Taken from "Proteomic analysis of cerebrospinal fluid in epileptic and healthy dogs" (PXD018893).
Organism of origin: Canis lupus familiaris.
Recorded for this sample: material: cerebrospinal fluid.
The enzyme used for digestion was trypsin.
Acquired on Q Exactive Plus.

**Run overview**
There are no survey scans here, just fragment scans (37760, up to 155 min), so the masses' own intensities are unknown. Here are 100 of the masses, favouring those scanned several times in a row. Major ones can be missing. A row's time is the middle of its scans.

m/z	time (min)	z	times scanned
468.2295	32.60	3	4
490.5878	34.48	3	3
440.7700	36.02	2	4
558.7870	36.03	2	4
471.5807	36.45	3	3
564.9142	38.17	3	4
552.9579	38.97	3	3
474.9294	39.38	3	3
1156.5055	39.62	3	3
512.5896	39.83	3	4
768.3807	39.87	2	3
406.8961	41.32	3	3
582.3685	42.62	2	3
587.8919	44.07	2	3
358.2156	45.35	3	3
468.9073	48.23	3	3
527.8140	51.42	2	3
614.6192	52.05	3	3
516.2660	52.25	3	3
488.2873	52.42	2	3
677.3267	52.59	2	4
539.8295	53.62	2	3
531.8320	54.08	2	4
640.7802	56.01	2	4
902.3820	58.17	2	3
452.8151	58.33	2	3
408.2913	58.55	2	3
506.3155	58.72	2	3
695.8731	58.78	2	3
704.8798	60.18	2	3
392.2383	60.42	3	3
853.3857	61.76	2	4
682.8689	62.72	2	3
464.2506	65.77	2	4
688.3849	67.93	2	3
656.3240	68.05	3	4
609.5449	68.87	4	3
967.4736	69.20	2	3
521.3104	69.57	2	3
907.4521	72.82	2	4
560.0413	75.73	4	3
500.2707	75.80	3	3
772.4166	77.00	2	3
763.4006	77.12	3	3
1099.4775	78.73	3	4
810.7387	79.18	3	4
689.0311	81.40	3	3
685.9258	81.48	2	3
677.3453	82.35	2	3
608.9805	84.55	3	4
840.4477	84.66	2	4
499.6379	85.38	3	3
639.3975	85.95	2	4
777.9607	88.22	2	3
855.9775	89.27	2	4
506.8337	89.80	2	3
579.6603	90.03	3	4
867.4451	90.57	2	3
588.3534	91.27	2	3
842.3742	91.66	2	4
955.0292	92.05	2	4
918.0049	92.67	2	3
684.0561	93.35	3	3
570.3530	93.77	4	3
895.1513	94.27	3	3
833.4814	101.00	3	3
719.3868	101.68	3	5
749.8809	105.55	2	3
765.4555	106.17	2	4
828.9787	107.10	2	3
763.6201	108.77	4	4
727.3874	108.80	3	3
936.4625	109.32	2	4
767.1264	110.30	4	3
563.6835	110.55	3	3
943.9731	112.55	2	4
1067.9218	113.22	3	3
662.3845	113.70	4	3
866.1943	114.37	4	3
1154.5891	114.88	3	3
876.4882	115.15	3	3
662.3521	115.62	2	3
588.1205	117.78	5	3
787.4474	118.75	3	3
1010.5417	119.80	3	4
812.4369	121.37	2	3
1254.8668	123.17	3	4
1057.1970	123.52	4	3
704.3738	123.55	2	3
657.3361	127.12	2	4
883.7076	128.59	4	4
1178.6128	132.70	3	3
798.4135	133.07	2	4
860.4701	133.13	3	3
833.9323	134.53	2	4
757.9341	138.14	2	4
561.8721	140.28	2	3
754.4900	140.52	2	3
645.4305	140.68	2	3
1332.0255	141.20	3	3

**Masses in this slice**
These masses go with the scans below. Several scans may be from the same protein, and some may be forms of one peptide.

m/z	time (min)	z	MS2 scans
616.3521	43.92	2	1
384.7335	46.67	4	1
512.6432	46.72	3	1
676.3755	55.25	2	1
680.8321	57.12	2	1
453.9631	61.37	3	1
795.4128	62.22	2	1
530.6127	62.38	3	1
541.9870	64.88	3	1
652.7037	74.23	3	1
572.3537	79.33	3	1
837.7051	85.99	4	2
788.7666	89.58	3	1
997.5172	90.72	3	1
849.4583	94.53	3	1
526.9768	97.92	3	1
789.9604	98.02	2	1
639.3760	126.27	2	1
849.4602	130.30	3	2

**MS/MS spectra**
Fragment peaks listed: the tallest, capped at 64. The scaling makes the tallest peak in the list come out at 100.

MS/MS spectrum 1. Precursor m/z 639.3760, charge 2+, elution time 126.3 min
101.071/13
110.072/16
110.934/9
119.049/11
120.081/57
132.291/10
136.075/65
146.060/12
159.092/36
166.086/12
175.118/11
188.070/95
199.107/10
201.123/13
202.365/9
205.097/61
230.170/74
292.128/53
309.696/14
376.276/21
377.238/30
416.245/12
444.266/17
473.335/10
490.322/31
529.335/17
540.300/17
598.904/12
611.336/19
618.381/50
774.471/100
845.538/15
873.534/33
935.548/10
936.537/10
Putative peptide: [+229.1629]-FIQVGVISW 0.99
From: Complement factor B (CFB, A0A8I3NLH3)
Labelled peaks:
| m/z | ion |
|---|---|
| 205.10 | y1 +W |
| 292.13 | y2 +S |
| 377.24 | b1 +[+229.1629]-F |
| 490.32 | b2 +I |
| 618.38 | b3 +Q |
| 774.47 | b5 +VG |
| 873.53 | b6 +V |
| 845.54 | a6 |
| 201.12 | IS internal |
| 101.07 | imm Q |
| 120.08 | imm F |
| 159.09 | imm W |
| 230.17 | whole tag |

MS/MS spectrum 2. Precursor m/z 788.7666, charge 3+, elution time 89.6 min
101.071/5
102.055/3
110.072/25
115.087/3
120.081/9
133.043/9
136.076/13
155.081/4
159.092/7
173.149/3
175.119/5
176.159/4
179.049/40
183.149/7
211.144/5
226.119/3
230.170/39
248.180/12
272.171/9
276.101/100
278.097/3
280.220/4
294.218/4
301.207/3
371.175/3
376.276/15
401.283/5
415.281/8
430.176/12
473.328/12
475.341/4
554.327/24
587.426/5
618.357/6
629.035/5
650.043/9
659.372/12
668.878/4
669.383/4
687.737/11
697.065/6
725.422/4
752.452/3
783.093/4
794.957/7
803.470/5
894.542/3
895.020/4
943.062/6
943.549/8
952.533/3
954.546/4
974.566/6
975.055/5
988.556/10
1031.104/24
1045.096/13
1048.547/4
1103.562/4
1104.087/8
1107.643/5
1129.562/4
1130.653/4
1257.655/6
Putative peptide: [+229.1629]-K[+229.1629]LEYDQTLRPIC[+57.0215]LPC[+57.0215] 0.99
From: Complement factor B (CFB, A0A8I3NLH3)
Labelled peaks:
| m/z | ion |
|---|---|
| 179.05 | y1 +C[+57.0215] |
| 276.10 | y2 +P |
| 1257.66 | y10 |
| 587.43 | b1 +[+229.1629]-K[+229.1629] |
| 294.22 | b1++ |
| 415.28 | b3++ +LE |
| 1107.64 | b5 +YD |
| 554.33 | b5++ |
| 618.36 | b6++ +Q |
| 668.88 | b7++ +T |
| 725.42 | b8++ +L |
| 803.47 | b9++ +R |
| 988.56 | b12++ +PIC[+57.0215] |
| 1045.10 | b13++ +L |
| 371.18 | y3-H2O |
| 794.96 | b9-NH3++ |
| 783.09 | precursor-NH3+++ |
| 183.15 | PI-CO internal |
| 211.14 | PI internal |
| 101.07 | imm Q |
| 102.06 | imm E |
| 133.04 | imm C(cam) |
| 136.08 | imm Y |
| 230.17 | whole tag |
| 669.38 | b7++ M+1 |

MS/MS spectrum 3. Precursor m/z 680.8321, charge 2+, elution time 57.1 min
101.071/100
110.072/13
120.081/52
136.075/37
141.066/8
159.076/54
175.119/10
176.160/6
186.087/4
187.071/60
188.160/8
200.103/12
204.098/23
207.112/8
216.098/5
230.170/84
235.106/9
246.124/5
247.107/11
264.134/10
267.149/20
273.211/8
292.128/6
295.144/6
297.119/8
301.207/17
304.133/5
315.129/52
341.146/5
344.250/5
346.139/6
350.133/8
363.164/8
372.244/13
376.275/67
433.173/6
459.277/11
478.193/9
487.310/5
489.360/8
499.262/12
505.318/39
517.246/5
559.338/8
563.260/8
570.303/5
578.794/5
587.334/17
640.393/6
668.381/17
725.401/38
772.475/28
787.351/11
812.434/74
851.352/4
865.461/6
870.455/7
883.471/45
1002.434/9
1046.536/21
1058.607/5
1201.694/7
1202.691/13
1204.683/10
Putative peptide: DAQYASGYEK[+229.1629] 0.99
From: Complement factor B (CFB, A0A8I3NLH3)
Labelled peaks:
| m/z | ion |
|---|---|
| 376.28 | y1 +K[+229.1629] |
| 505.32 | y2 +E |
| 668.38 | y3 +Y |
| 725.40 | y4 +G |
| 812.43 | y5 +S |
| 883.47 | y6 +A |
| 1046.54 | y7 +Y |
| 187.07 | b2 +DA |
| 315.13 | b3 +Q |
| 478.19 | b4 +Y |
| 487.31 | y2-H2O |
| 865.46 | y6-H2O |
| 578.79 | y8-H2O++ |
| 297.12 | b3-H2O |
| 159.08 | a2 |
| 200.10 | AQ internal |
| 207.11 | YA-CO internal |
| 216.10 | ASG internal |
| 235.11 | YA internal |
| 264.13 | QY-CO internal |
| 292.13 | QY internal |
| 350.13 | GYE internal |
| 363.16 | AQY internal |
| 101.07 | imm Q |
| 136.08 | imm Y |
| 230.17 | whole tag |

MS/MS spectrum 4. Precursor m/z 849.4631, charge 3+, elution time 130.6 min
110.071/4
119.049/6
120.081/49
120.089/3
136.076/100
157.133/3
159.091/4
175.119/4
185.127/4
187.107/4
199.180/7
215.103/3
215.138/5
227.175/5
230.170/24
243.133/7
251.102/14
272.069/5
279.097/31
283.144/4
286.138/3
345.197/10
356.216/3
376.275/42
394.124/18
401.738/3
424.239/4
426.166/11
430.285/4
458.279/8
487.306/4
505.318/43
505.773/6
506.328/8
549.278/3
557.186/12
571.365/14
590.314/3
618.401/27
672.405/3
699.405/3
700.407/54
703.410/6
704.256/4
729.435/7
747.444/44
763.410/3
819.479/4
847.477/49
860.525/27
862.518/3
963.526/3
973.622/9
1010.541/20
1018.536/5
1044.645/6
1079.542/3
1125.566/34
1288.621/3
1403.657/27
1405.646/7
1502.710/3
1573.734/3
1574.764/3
Putative peptide: [+229.1629]-DILEFYDYDVALIELEK[+229.1629] 0.99
From: Complement factor B (CFB, A0A8I3NLH3)
Labelled peaks:
| m/z | ion |
|---|---|
| 376.28 | y1 +K[+229.1629] |
| 505.32 | y2 +E |
| 618.40 | y3 +L |
| 747.44 | y4 +E |
| 860.53 | y5 +I |
| 973.62 | y6 +L |
| 487.31 | y6++ |
| 1044.65 | y7 +A |
| 345.20 | b1 +[+229.1629]-D |
| 458.28 | b2 +I |
| 571.37 | b3 +L |
| 700.41 | b4 +E |
| 847.48 | b5 +F |
| 1010.54 | b6 +Y |
| 1125.57 | b7 +D |
| 1288.62 | b8 +Y |
| 1403.66 | b9 +D |
| 1502.71 | b10 +V |
| 729.44 | y4-H2O |
| 430.29 | a2 |
| 819.48 | a5 |
| 157.13 | AL-CO internal |
| 185.13 | AL internal |
| 187.11 | DV-CO internal |
| 199.18 | IL-CO internal |
| 215.10 | DV internal |
| 215.14 | LE-CO internal |
| 227.18 | IL internal |
| 243.13 | LE internal |
| 251.10 | YD-CO internal |
| 279.10 | YD internal |
| 286.14 | DVA internal |
| 356.22 | ILE internal |
| 394.12 | DYD internal |
| 426.17 | FYD internal |
| 557.19 | YDYD internal |
| 120.08 | imm F |
| 136.08 | imm Y |
| 230.17 | whole tag |

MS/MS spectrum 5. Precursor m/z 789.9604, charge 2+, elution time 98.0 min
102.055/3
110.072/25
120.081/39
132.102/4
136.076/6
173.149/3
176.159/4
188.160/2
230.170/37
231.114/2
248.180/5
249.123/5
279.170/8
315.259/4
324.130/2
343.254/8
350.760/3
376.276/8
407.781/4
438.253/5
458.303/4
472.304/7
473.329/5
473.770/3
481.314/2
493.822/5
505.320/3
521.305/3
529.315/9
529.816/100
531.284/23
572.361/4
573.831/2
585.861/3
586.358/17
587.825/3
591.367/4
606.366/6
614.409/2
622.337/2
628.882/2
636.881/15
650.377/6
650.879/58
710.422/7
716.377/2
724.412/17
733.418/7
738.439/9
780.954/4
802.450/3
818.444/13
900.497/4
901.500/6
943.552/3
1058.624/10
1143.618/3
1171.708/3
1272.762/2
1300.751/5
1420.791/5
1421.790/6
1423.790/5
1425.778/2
Putative peptide: [+229.1629]-LK[+229.1629]NEDLEFL 0.99
From: Complement factor B (CFB, A0A8I3NLH3)
Labelled peaks:
| m/z | ion |
|---|---|
| 132.10 | y1 +L |
| 279.17 | y2 +F |
| 343.25 | b1 +[+229.1629]-L |
| 472.30 | b4++ +K[+229.1629]NE |
| 1058.62 | b5 +D |
| 529.82 | b5++ |
| 1171.71 | b6 +L |
| 586.36 | b6++ |
| 1300.75 | b7 +E |
| 650.88 | b7++ |
| 724.41 | b8++ +F |
| 315.26 | a1 |
| 1272.76 | a7 |
| 780.95 | precursor-H2O++ |
| 716.38 | K[+229.1629]NED internal |
| 102.06 | imm E |
| 120.08 | imm F |
| 230.17 | whole tag |

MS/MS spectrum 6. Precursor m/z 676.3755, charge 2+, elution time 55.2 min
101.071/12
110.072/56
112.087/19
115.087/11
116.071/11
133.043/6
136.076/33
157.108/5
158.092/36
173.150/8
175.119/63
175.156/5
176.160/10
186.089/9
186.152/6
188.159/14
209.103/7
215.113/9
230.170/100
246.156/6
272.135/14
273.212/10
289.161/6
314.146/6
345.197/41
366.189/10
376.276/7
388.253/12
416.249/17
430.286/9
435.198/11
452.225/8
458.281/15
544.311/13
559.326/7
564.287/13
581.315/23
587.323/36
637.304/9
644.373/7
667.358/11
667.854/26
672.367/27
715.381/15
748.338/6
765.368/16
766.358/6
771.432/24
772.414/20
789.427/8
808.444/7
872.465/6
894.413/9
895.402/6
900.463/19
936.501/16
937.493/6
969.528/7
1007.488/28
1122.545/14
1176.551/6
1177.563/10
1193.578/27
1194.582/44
Putative peptide: [+229.1629]-WQQVPTHAR 0.99
From: Complement factor B (CFB, A0A8I3NLH3)
Labelled peaks:
| m/z | ion |
|---|---|
| 175.12 | y1 +R |
| 246.16 | y2 +A |
| 581.32 | y5 +PTH |
| 808.44 | y7 +QV |
| 936.50 | y8 +Q |
| 416.25 | b1 +[+229.1629]-W |
| 544.31 | b2 +Q |
| 672.37 | b3 +Q |
| 771.43 | b4 +V |
| 969.53 | b6 +PT |
| 157.11 | y1-H2O |
| 158.09 | y1-NH3 |
| 366.19 | y3-NH3 |
| 564.29 | y5-NH3 |
| 388.25 | a1 |
| 644.37 | a3 |
| 667.85 | precursor-NH3++ |
| 101.07 | imm Q |
| 110.07 | imm H |
| 112.09 | imm R-NH3 |
| 230.17 | whole tag |
Probable second peptide in the scan: [+229.1629]-DLEQGQYGGR (2+, m/z 676.34): y3 289.16, y4 452.23, b2 458.28, b3 587.32, y6 637.30, b4 715.38, y7 765.37, b6 900.46, y9 1007.49, b9 1177.56

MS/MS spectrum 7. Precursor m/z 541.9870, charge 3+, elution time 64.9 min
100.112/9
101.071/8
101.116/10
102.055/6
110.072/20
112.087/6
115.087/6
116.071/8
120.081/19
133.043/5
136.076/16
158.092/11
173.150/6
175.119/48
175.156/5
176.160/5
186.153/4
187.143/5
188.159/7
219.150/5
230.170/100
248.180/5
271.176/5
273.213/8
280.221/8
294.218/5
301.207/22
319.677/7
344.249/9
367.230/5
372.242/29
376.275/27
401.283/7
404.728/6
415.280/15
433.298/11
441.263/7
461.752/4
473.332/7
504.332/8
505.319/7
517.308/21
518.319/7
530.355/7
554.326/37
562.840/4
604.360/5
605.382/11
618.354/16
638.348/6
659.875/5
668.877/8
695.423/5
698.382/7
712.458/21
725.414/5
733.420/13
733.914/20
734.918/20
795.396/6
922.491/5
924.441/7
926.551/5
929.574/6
Relative to scan 2, the neutral mass is about 740.34 Da lighter. The peaks in common include that scan's b1++, b3++, b5++, b6++, b7++ and b8++. Moved by the same mass: scan 2's y10 to 517.31 (y4 here).
Putative peptide: [+229.1629]-K[+229.1629]LEYDQTLR 0.99
From: Complement factor B (CFB, A0A8I3NLH3)
Labelled peaks:
| m/z | ion |
|---|---|
| 175.12 | y1 +R |
| 517.31 | y4 +QTL |
| 795.40 | y6 +YD |
| 924.44 | y7 +E |
| 294.22 | b1++ +[+229.1629]-K[+229.1629] |
| 415.28 | b3++ +LE |
| 554.33 | b5++ +YD |
| 618.35 | b6++ +Q |
| 668.88 | b7++ +T |
| 725.41 | b8++ +L |
| 158.09 | y1-NH3 |
| 271.18 | y2-NH3 |
| 659.88 | b7-H2O++ |
| 101.07 | imm Q |
| 102.06 | imm E |
| 112.09 | imm R-NH3 |
| 136.08 | imm Y |
| 230.17 | whole tag |

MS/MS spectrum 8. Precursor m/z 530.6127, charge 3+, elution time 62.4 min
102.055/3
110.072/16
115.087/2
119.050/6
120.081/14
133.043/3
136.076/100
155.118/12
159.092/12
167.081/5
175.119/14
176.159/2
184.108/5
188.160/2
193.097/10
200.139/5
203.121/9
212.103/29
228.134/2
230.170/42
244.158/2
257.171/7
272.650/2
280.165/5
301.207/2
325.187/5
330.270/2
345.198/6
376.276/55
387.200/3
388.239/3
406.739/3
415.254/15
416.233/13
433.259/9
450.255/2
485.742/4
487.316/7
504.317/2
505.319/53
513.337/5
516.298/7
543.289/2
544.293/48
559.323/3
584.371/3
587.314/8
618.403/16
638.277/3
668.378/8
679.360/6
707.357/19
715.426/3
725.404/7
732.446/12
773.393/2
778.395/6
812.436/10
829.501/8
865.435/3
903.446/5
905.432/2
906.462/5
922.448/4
Against scan 3, this peptide measures about 229.17 Da heavier. Recurring here: that scan's y1, y2, y3, y4 and y5. Shifted by that mass: scan 3's b2 to 416.23, b3 to 544.29, b4 to 707.36.
Putative peptide: [+229.1629]-DAQYASGYEK[+229.1629] 0.99
From: Complement factor B (CFB, A0A8I3NLH3)
Labelled peaks:
| m/z | ion |
|---|---|
| 376.28 | y1 +K[+229.1629] |
| 505.32 | y2 +E |
| 668.38 | y3 +Y |
| 725.40 | y4 +G |
| 812.44 | y5 +S |
| 345.20 | b1 +[+229.1629]-D |
| 416.23 | b2 +A |
| 544.29 | b3 +Q |
| 707.36 | b4 +Y |
| 778.40 | b5 +A |
| 922.45 | b7 +SG |
| 244.16 | y2-H2O++ |
| 388.24 | a2 |
| 516.30 | a3 |
| 679.36 | a4 |
| 102.06 | imm E |
| 136.08 | imm Y |
| 230.17 | whole tag |

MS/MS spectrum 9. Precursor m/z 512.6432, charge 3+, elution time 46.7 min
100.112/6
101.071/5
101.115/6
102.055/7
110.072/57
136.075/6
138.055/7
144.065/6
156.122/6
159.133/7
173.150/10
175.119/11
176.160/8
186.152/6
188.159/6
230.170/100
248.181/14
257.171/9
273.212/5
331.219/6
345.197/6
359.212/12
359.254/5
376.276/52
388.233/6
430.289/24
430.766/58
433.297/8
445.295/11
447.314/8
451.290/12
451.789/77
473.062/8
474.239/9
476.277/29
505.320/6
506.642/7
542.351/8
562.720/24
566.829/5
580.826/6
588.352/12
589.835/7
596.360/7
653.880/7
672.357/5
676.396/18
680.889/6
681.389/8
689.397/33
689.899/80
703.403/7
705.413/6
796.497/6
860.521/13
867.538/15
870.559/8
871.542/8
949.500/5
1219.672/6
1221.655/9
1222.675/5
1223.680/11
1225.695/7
Putative peptide: [+229.1629]-K[+229.1629]GTDYHK[+229.1629] 0.95
From: Complement factor B (CFB, A0A8I3NLH3)
Labelled peaks:
| m/z | ion |
|---|---|
| 376.28 | y1 +K[+229.1629] |
| 257.17 | y2++ +H |
| 676.40 | y3 +Y |
| 949.50 | y6 +GTD |
| 860.52 | b4 |
| 430.77 | b4++ |
| 580.83 | b6++ +YH |
| 506.64 | precursor-H2O+++ |
| 110.07 | imm H |
| 136.08 | imm Y |
| 230.17 | whole tag |

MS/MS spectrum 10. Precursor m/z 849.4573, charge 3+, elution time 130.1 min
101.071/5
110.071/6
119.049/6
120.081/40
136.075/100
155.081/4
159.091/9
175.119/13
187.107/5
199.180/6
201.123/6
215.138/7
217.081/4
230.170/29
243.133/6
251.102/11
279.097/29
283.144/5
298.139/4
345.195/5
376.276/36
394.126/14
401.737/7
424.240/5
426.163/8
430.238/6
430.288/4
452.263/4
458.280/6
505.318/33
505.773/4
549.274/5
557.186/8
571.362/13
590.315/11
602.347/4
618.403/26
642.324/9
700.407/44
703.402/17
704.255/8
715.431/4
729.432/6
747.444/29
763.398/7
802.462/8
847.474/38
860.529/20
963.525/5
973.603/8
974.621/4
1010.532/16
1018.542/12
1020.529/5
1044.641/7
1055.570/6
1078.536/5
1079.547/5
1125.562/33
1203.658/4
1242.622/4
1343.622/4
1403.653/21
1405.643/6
The same precursor as scan 4. The peaks in common include scan 4's b9, y1, y2, y3, y4, y5, y6 and y7.
Putative peptide: [+229.1629]-DILEFYDYDVALIELEK[+229.1629] 0.99
From: Complement factor B (CFB, A0A8I3NLH3)
Labelled peaks:
| m/z | ion |
|---|---|
| 376.28 | y1 +K[+229.1629] |
| 505.32 | y2 +E |
| 618.40 | y3 +L |
| 747.44 | y4 +E |
| 860.53 | y5 +I |
| 973.60 | y6 +L |
| 1044.64 | y7 +A |
| 345.20 | b1 +[+229.1629]-D |
| 458.28 | b2 +I |
| 571.36 | b3 +L |
| 700.41 | b4 +E |
| 847.47 | b5 +F |
| 1010.53 | b6 +Y |
| 1125.56 | b7 +D |
| 1403.65 | b9 +YD |
| 729.43 | y4-H2O |
| 430.29 | a2 |
| 215.14 | LE-CO internal |
| 243.13 | LE internal |
| 251.10 | YD-CO internal |
| 279.10 | YD internal |
| 394.13 | DYD internal |
| 426.16 | FYD internal |
| 557.19 | YDYD internal |
| 120.08 | imm F |
| 136.08 | imm Y |
| 230.17 | whole tag |
Probable second peptide in the scan: [+229.1629]-LSC[+57.0215]LVTDLATYDSLTISWTR (3+, m/z 848.78): y1 175.12, y4 549.27, b3 590.32, b4 703.40, b5 802.46, y8 963.53, b7 1018.54

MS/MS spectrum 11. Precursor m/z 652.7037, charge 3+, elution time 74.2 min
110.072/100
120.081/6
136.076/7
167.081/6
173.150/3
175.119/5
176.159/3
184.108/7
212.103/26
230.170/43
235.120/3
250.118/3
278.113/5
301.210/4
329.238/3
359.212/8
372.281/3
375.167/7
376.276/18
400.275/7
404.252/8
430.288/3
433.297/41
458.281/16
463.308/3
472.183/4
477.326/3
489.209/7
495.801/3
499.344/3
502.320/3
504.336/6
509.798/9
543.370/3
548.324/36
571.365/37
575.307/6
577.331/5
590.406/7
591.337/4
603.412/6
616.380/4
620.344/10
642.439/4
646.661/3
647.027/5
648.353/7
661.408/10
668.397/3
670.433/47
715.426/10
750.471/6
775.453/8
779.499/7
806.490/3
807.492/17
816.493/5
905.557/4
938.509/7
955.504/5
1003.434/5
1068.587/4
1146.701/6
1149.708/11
Putative peptide: [+229.1629]-EVLVHPNYNIN[+0.9840]GK[+229.1629] 0.99
From: Complement factor B (CFB, A0A8I3NLH3)
Labelled peaks:
| m/z | ion |
|---|---|
| 376.28 | y1 +K[+229.1629] |
| 433.30 | y2 +G |
| 548.32 | y3 +N[+0.9840] |
| 661.41 | y4 +I |
| 775.45 | y5 +N |
| 938.51 | y6 +Y |
| 575.31 | y8++ +PN |
| 359.21 | b1 +[+229.1629]-E |
| 458.28 | b2 +V |
| 571.37 | b3 +L |
| 670.43 | b4 +V |
| 807.49 | b5 +H |
| 404.25 | b5++ |
| 509.80 | b7++ +PN |
| 648.35 | b9++ +YN |
| 430.29 | a2 |
| 543.37 | a3 |
| 642.44 | a4 |
| 779.50 | a5 |
| 647.03 | precursor-NH3+++ |
| 184.11 | PN-CO internal |
| 212.10 | PN internal |
| 235.12 | HP internal |
| 250.12 | NY-CO internal |
| 278.11 | NY internal |
| 375.17 | PNY internal |
| 489.21 | PNYN internal |
| 110.07 | imm H |
| 136.08 | imm Y |
| 230.17 | whole tag |

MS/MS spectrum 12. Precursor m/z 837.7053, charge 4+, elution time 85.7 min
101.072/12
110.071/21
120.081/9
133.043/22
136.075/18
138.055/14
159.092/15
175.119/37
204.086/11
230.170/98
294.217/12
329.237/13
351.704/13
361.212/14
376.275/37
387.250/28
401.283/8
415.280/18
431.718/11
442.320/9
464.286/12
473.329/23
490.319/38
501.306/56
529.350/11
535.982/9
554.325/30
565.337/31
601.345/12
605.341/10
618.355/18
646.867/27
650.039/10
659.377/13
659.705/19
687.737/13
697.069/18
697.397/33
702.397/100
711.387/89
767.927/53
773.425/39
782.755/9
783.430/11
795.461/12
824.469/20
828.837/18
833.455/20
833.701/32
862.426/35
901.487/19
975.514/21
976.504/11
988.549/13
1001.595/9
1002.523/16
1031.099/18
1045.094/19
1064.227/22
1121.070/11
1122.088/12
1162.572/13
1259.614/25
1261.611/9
Compared with scan 2, this peptide measures about 983.51 Da heavier. Shared peaks include scan 2's b1++, b3++, b5++, b6++, b12++ and b13++. Moved by the same mass: that scan's y1 to 1162.57 (y10 here), y2 to 1259.61 (y11 here).
Putative peptide: [+229.1629]-K[+229.1629]LEYDQTLRPIC[+57.0215]LPC[+57.0215]TQATNQALR 0.99
From: Complement factor B (CFB, A0A8I3NLH3)
Labelled peaks:
| m/z | ion |
|---|---|
| 175.12 | y1 +R |
| 601.35 | y5 |
| 702.40 | y6 +T |
| 351.70 | y6++ |
| 773.43 | y7 +A |
| 901.49 | y8 +Q |
| 1002.52 | y9 +T |
| 1162.57 | y10 +C[+57.0215] |
| 1259.61 | y11 +P |
| 1121.07 | y19++ |
| 294.22 | b1++ +[+229.1629]-K[+229.1629] |
| 415.28 | b3++ +LE |
| 554.33 | b5++ +YD |
| 618.36 | b6++ +Q |
| 535.98 | b9+++ +TLR |
| 988.55 | b12++ +PIC[+57.0215] |
| 659.38 | b12+++ |
| 1045.09 | b13++ +L |
| 697.07 | b13+++ |
| 782.76 | b15+++ +PC[+57.0215] |
| 833.46 | precursor-NH3++++ |
| 101.07 | imm Q |
| 133.04 | imm C(cam) |
| 136.08 | imm Y |
| 230.17 | whole tag |
| 697.40 | b13+++ M+1 |
| 833.70 | precursor-NH3++++ M+1 |

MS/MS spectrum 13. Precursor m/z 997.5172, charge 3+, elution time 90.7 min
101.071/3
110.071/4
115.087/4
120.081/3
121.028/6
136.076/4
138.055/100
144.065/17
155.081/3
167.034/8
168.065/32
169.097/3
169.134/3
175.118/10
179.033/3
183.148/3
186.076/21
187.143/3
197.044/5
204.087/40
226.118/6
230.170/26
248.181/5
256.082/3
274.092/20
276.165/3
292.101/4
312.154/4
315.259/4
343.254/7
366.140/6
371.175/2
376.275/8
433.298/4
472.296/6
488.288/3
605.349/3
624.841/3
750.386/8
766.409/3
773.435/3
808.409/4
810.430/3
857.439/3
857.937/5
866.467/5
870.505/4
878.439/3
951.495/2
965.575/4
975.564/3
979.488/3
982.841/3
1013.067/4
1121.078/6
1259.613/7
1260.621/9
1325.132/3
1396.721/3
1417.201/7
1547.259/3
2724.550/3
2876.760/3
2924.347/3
Relative to scan 12, this peptide measures about 357.26 Da lighter. Recurring here: that scan's y1, y11 and y19++. Shifted by that mass, divided by the ion's charge: that scan's b13++ to 866.47 (b12++ here).
Putative peptide: [+229.1629]-LEYDQTLRPIC[+57.0215]LPC[+57.0215]TQATNQALR 0.90
From: Complement factor B (CFB, A0A8I3NLH3)
Labelled peaks:
| m/z | ion |
|---|---|
| 175.12 | y1 +R |
| 1259.61 | y11 |
| 1121.08 | y19++ |
| 343.25 | b1 +[+229.1629]-L |
| 472.30 | b2 +E |
| 750.39 | b4 +YD |
| 878.44 | b5 +Q |
| 979.49 | b6 +T |
| 624.84 | b8++ +LR |
| 866.47 | b12++ |
| 315.26 | a1 |
| 951.50 | a6 |
| 101.07 | imm Q |
| 136.08 | imm Y |
| 230.17 | whole tag |
| 1260.62 | y11 M+1 |

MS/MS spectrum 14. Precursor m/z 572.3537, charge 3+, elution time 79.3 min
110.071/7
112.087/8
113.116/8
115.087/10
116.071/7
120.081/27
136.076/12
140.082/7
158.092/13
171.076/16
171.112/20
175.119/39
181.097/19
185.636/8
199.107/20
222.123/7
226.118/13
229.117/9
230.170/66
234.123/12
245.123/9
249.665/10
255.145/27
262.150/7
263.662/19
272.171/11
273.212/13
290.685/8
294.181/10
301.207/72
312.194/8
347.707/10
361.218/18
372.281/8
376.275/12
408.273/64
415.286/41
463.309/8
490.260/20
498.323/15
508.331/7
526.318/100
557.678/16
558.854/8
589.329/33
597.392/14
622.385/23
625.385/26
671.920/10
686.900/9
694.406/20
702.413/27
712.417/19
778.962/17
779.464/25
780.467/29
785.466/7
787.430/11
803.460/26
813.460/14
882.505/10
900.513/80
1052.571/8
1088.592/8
Putative peptide: [+229.1629]-IK[+229.1629]DISEVVTPR 0.99
From: Complement factor B (CFB, A0A8I3NLH3)
Labelled peaks:
| m/z | ion |
|---|---|
| 175.12 | y1 +R |
| 272.17 | y2 +P |
| 787.43 | y7 |
| 900.51 | y8 +I |
| 686.90 | y10++ +K[+229.1629]D |
| 408.27 | b3++ +[+229.1629]-IK[+229.1629]D |
| 508.33 | b5++ +IS |
| 622.39 | b7++ +EV |
| 671.92 | b8++ +V |
| 158.09 | y1-NH3 |
| 255.15 | y2-NH3 |
| 882.51 | y8-H2O |
| 112.09 | imm R-NH3 |
| 230.17 | whole tag |
Probable second peptide in the scan: [+229.1629]-APQVSTPTLVEVSR (3+, m/z 571.66): y2 262.15, y3 361.22, y4 490.26, b3 526.32, y5 589.33, b4 625.39, y6 702.41, b5 712.42, y7 803.46, b6 813.46, y10 1088.59

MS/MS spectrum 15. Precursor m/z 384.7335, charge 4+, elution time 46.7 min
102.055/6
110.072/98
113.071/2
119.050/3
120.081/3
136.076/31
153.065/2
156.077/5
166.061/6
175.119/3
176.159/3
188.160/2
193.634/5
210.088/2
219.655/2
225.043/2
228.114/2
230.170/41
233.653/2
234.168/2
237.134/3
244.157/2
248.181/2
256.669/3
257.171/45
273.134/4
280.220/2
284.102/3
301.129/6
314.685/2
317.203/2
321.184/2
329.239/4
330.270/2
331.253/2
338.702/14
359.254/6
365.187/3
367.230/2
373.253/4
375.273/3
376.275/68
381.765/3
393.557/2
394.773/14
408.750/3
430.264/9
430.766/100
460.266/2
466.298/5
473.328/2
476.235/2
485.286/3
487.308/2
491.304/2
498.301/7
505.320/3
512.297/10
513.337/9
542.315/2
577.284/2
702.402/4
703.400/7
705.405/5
Same neutral mass as scan 9, in a different charge state and at about the same time. Shared peaks include scan 9's b4++, y1 and y2++.
Putative peptide: [+229.1629]-K[+229.1629]GTDYHK[+229.1629] 0.80 or anything else 0.20
From: Complement factor B (CFB, A0A8I3NLH3), if the peptide is right
Labelled peaks:
| m/z | ion |
|---|---|
| 376.28 | y1 +K[+229.1629] |
| 513.34 | y2 +H |
| 257.17 | y2++ |
| 338.70 | y3++ +Y |
| 373.25 | b3++ +[+229.1629]-K[+229.1629]GT |
| 430.77 | b4++ +D |
| 512.30 | b5++ +Y |
| 273.13 | YH-CO internal |
| 301.13 | YH internal |
| 110.07 | imm H |
| 136.08 | imm Y |
| 230.17 | whole tag |

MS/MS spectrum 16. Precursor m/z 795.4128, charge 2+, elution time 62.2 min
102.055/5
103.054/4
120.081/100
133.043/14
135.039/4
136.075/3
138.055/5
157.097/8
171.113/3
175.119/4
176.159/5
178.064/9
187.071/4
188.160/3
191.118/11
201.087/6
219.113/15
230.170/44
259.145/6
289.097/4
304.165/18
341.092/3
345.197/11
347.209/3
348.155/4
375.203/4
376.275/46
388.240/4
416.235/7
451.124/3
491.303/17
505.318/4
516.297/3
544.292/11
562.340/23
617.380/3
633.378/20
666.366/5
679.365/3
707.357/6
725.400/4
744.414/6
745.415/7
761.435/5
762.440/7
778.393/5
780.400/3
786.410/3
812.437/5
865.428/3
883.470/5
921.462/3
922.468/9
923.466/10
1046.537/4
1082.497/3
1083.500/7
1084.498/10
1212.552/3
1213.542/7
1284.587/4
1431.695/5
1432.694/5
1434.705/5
The same neutral mass as scan 8, in a different charge state and at about the same time. Recurring here: scan 8's b2, b3, b4, b5, y1, y2, y4 and y5.
Putative peptide: [+229.1629]-DAQYASGYEK[+229.1629] 0.95
From: Complement factor B (CFB, A0A8I3NLH3)
Labelled peaks:
| m/z | ion |
|---|---|
| 376.28 | y1 +K[+229.1629] |
| 505.32 | y2 +E |
| 725.40 | y4 +GY |
| 812.44 | y5 +S |
| 883.47 | y6 +A |
| 1046.54 | y7 +Y |
| 345.20 | b1 +[+229.1629]-D |
| 416.24 | b2 +A |
| 544.29 | b3 +Q |
| 707.36 | b4 +Y |
| 778.39 | b5 +A |
| 865.43 | b6 +S |
| 388.24 | a2 |
| 516.30 | a3 |
| 679.37 | a4 |
| 786.41 | precursor-H2O++ |
| 102.06 | imm E |
| 136.08 | imm Y |
| 230.17 | whole tag |

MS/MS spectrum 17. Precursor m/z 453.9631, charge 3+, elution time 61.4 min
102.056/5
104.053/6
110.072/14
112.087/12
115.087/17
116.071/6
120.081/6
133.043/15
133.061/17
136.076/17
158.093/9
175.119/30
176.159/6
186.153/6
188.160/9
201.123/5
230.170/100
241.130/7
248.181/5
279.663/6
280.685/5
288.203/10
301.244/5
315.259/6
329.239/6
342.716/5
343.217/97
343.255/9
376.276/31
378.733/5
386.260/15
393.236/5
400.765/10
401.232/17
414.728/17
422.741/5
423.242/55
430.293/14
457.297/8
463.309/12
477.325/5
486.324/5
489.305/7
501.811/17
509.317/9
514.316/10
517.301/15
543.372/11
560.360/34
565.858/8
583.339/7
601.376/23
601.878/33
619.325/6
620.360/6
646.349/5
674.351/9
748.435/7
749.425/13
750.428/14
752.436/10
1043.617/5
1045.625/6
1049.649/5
Putative peptide: [+229.1629]-ISITRPSK[+229.1629] 0.99
From: Complement factor B (CFB, A0A8I3NLH3)
Labelled peaks:
| m/z | ion |
|---|---|
| 376.28 | y1 +K[+229.1629] |
| 463.31 | y2 +S |
| 560.36 | y3 +P |
| 280.69 | y3++ |
| 509.32 | y7++ |
| 343.26 | b1 +[+229.1629]-I |
| 543.37 | b3 +SI |
| 400.77 | b5++ +TR |
| 315.26 | a1 |
| 112.09 | imm R-NH3 |
| 230.17 | whole tag |

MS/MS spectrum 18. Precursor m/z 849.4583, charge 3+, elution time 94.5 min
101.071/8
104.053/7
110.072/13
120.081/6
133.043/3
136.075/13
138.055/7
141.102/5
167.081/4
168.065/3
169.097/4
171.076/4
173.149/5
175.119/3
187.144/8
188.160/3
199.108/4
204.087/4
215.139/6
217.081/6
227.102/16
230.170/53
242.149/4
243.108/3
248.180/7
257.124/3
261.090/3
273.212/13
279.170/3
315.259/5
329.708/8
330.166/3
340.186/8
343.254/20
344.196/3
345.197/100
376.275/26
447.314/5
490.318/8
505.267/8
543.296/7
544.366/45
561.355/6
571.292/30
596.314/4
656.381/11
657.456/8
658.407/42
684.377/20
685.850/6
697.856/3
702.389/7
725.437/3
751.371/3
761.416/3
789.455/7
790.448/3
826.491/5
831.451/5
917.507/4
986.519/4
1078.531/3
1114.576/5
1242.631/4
Putative peptide: [+229.1629]-LPPSTTC[+57.0215]QQQM[+15.9949]EELLPAK[+229.1629] as its M+1 isotope 0.90
From: Complement factor B (CFB, A0A8I3NLH3)
Labelled peaks:
| m/z | ion |
|---|---|
| 376.28 | y1 +K[+229.1629] |
| 447.31 | y2 +A |
| 544.37 | y3 +P |
| 657.46 | y4 +L |
| 343.25 | b1 +[+229.1629]-L |
| 725.44 | b5 |
| 826.49 | b6 +T |
| 986.52 | b7 +C[+57.0215] |
| 1114.58 | b8 +Q |
| 1242.63 | b9 +Q |
| 315.26 | a1 |
| 101.07 | imm Q |
| 104.05 | imm M |
| 133.04 | imm C(cam) |
| 230.17 | whole tag |

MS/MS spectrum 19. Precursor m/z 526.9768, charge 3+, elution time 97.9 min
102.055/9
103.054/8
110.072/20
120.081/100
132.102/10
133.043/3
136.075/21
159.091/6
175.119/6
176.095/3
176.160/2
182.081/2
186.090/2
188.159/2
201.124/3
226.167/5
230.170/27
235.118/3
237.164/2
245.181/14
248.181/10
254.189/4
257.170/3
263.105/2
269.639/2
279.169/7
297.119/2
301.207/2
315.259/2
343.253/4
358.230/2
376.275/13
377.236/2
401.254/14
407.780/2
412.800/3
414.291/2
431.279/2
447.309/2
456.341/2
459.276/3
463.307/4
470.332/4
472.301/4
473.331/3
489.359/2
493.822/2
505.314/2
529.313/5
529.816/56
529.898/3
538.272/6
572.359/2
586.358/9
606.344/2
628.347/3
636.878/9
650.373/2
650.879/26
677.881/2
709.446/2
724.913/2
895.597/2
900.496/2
Same neutral mass as scan 5, in a different charge state and at about the same time. The peaks in common include that scan's b1, b4++, b5++, b6++, b7++, y1 and y2.
Putative peptide: [+229.1629]-LK[+229.1629]NEDLEFL 0.99
From: Complement factor B (CFB, A0A8I3NLH3)
Labelled peaks:
| m/z | ion |
|---|---|
| 132.10 | y1 +L |
| 279.17 | y2 +F |
| 343.25 | b1 +[+229.1629]-L |
| 407.78 | b3++ +K[+229.1629]N |
| 472.30 | b4++ +E |
| 529.82 | b5++ +D |
| 586.36 | b6++ +L |
| 650.88 | b7++ +E |
| 315.26 | a1 |
| 102.06 | imm E |
| 120.08 | imm F |
| 230.17 | whole tag |

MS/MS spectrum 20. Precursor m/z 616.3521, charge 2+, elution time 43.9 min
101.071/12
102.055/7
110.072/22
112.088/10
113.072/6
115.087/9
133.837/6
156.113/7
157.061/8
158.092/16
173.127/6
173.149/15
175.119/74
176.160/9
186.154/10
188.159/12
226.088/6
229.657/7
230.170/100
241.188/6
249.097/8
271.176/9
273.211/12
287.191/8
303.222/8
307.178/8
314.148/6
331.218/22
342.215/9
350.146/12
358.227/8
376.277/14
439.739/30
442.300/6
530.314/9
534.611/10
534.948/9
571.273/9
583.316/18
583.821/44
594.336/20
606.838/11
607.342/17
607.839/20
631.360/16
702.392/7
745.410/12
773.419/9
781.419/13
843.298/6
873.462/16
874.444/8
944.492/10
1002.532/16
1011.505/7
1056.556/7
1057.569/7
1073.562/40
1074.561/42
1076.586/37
Against scan 12, the neutral mass is about 2116.10 Da lighter. The peaks in common include scan 12's y1, y6 and y7.
Putative peptide: [+229.1629]-TQATNQALR 0.99
From: Complement factor B (CFB, A0A8I3NLH3)
Labelled peaks:
| m/z | ion |
|---|---|
| 175.12 | y1 +R |
| 702.39 | y6 |
| 773.42 | y7 +A |
| 331.22 | b1 +[+229.1629]-T |
| 530.31 | b3 +QA |
| 631.36 | b4 +T |
| 745.41 | b5 +N |
| 873.46 | b6 +Q |
| 944.49 | b7 +A |
| 1057.57 | b8 +L |
| 158.09 | y1-NH3 |
| 271.18 | y2-NH3 |
| 342.22 | y3-NH3 |
| 303.22 | a1 |
| 607.34 | precursor-H2O++ |
| 607.84 | precursor-NH3++ |
| 314.15 | NQA internal |
| 101.07 | imm Q |
| 112.09 | imm R-NH3 |
| 230.17 | whole tag |

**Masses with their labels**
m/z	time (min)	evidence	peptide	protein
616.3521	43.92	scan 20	[+229.1629]-TQATNQALR	CFB
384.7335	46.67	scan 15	[+229.1629]-K[+229.1629]GTDYHK[+229.1629] (uncertain)	CFB, if the peptide is right
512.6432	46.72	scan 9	[+229.1629]-K[+229.1629]GTDYHK[+229.1629]	CFB
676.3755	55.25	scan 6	[+229.1629]-WQQVPTHAR	CFB
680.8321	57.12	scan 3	DAQYASGYEK[+229.1629]	CFB
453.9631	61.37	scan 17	[+229.1629]-ISITRPSK[+229.1629]	CFB
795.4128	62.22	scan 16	[+229.1629]-DAQYASGYEK[+229.1629]	CFB
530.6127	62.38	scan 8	[+229.1629]-DAQYASGYEK[+229.1629]	CFB
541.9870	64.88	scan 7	[+229.1629]-K[+229.1629]LEYDQTLR	CFB
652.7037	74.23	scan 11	[+229.1629]-EVLVHPNYNIN[+0.9840]GK[+229.1629]	CFB
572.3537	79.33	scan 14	[+229.1629]-IK[+229.1629]DISEVVTPR	CFB
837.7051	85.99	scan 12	[+229.1629]-K[+229.1629]LEYDQTLRPIC[+57.0215]LPC[+57.0215]TQATNQALR	CFB
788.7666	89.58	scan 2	[+229.1629]-K[+229.1629]LEYDQTLRPIC[+57.0215]LPC[+57.0215]	CFB
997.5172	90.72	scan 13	[+229.1629]-LEYDQTLRPIC[+57.0215]LPC[+57.0215]TQATNQALR	CFB
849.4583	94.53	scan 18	[+229.1629]-LPPSTTC[+57.0215]QQQM[+15.9949]EELLPAK[+229.1629] as its M+1 isotope	CFB
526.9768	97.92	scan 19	[+229.1629]-LK[+229.1629]NEDLEFL	CFB
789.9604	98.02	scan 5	[+229.1629]-LK[+229.1629]NEDLEFL	CFB
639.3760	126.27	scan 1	[+229.1629]-FIQVGVISW	CFB
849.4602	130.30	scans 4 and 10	[+229.1629]-DILEFYDYDVALIELEK[+229.1629]	CFB

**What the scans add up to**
- Scans 1, 2, 3, 4, 5, 6, 7, 8, 9, 10, 11, 12, 13, 14, 16, 17, 18, 19 and 20: 15 peptides of Complement factor B (CFB, A0A8I3NLH3). These scans cover residues 486-492, 499-506, 551-563, 567-625, 662-682, 714-722, 734-742 and 759-767 of its 767 residues. Scan 15 may belong here too.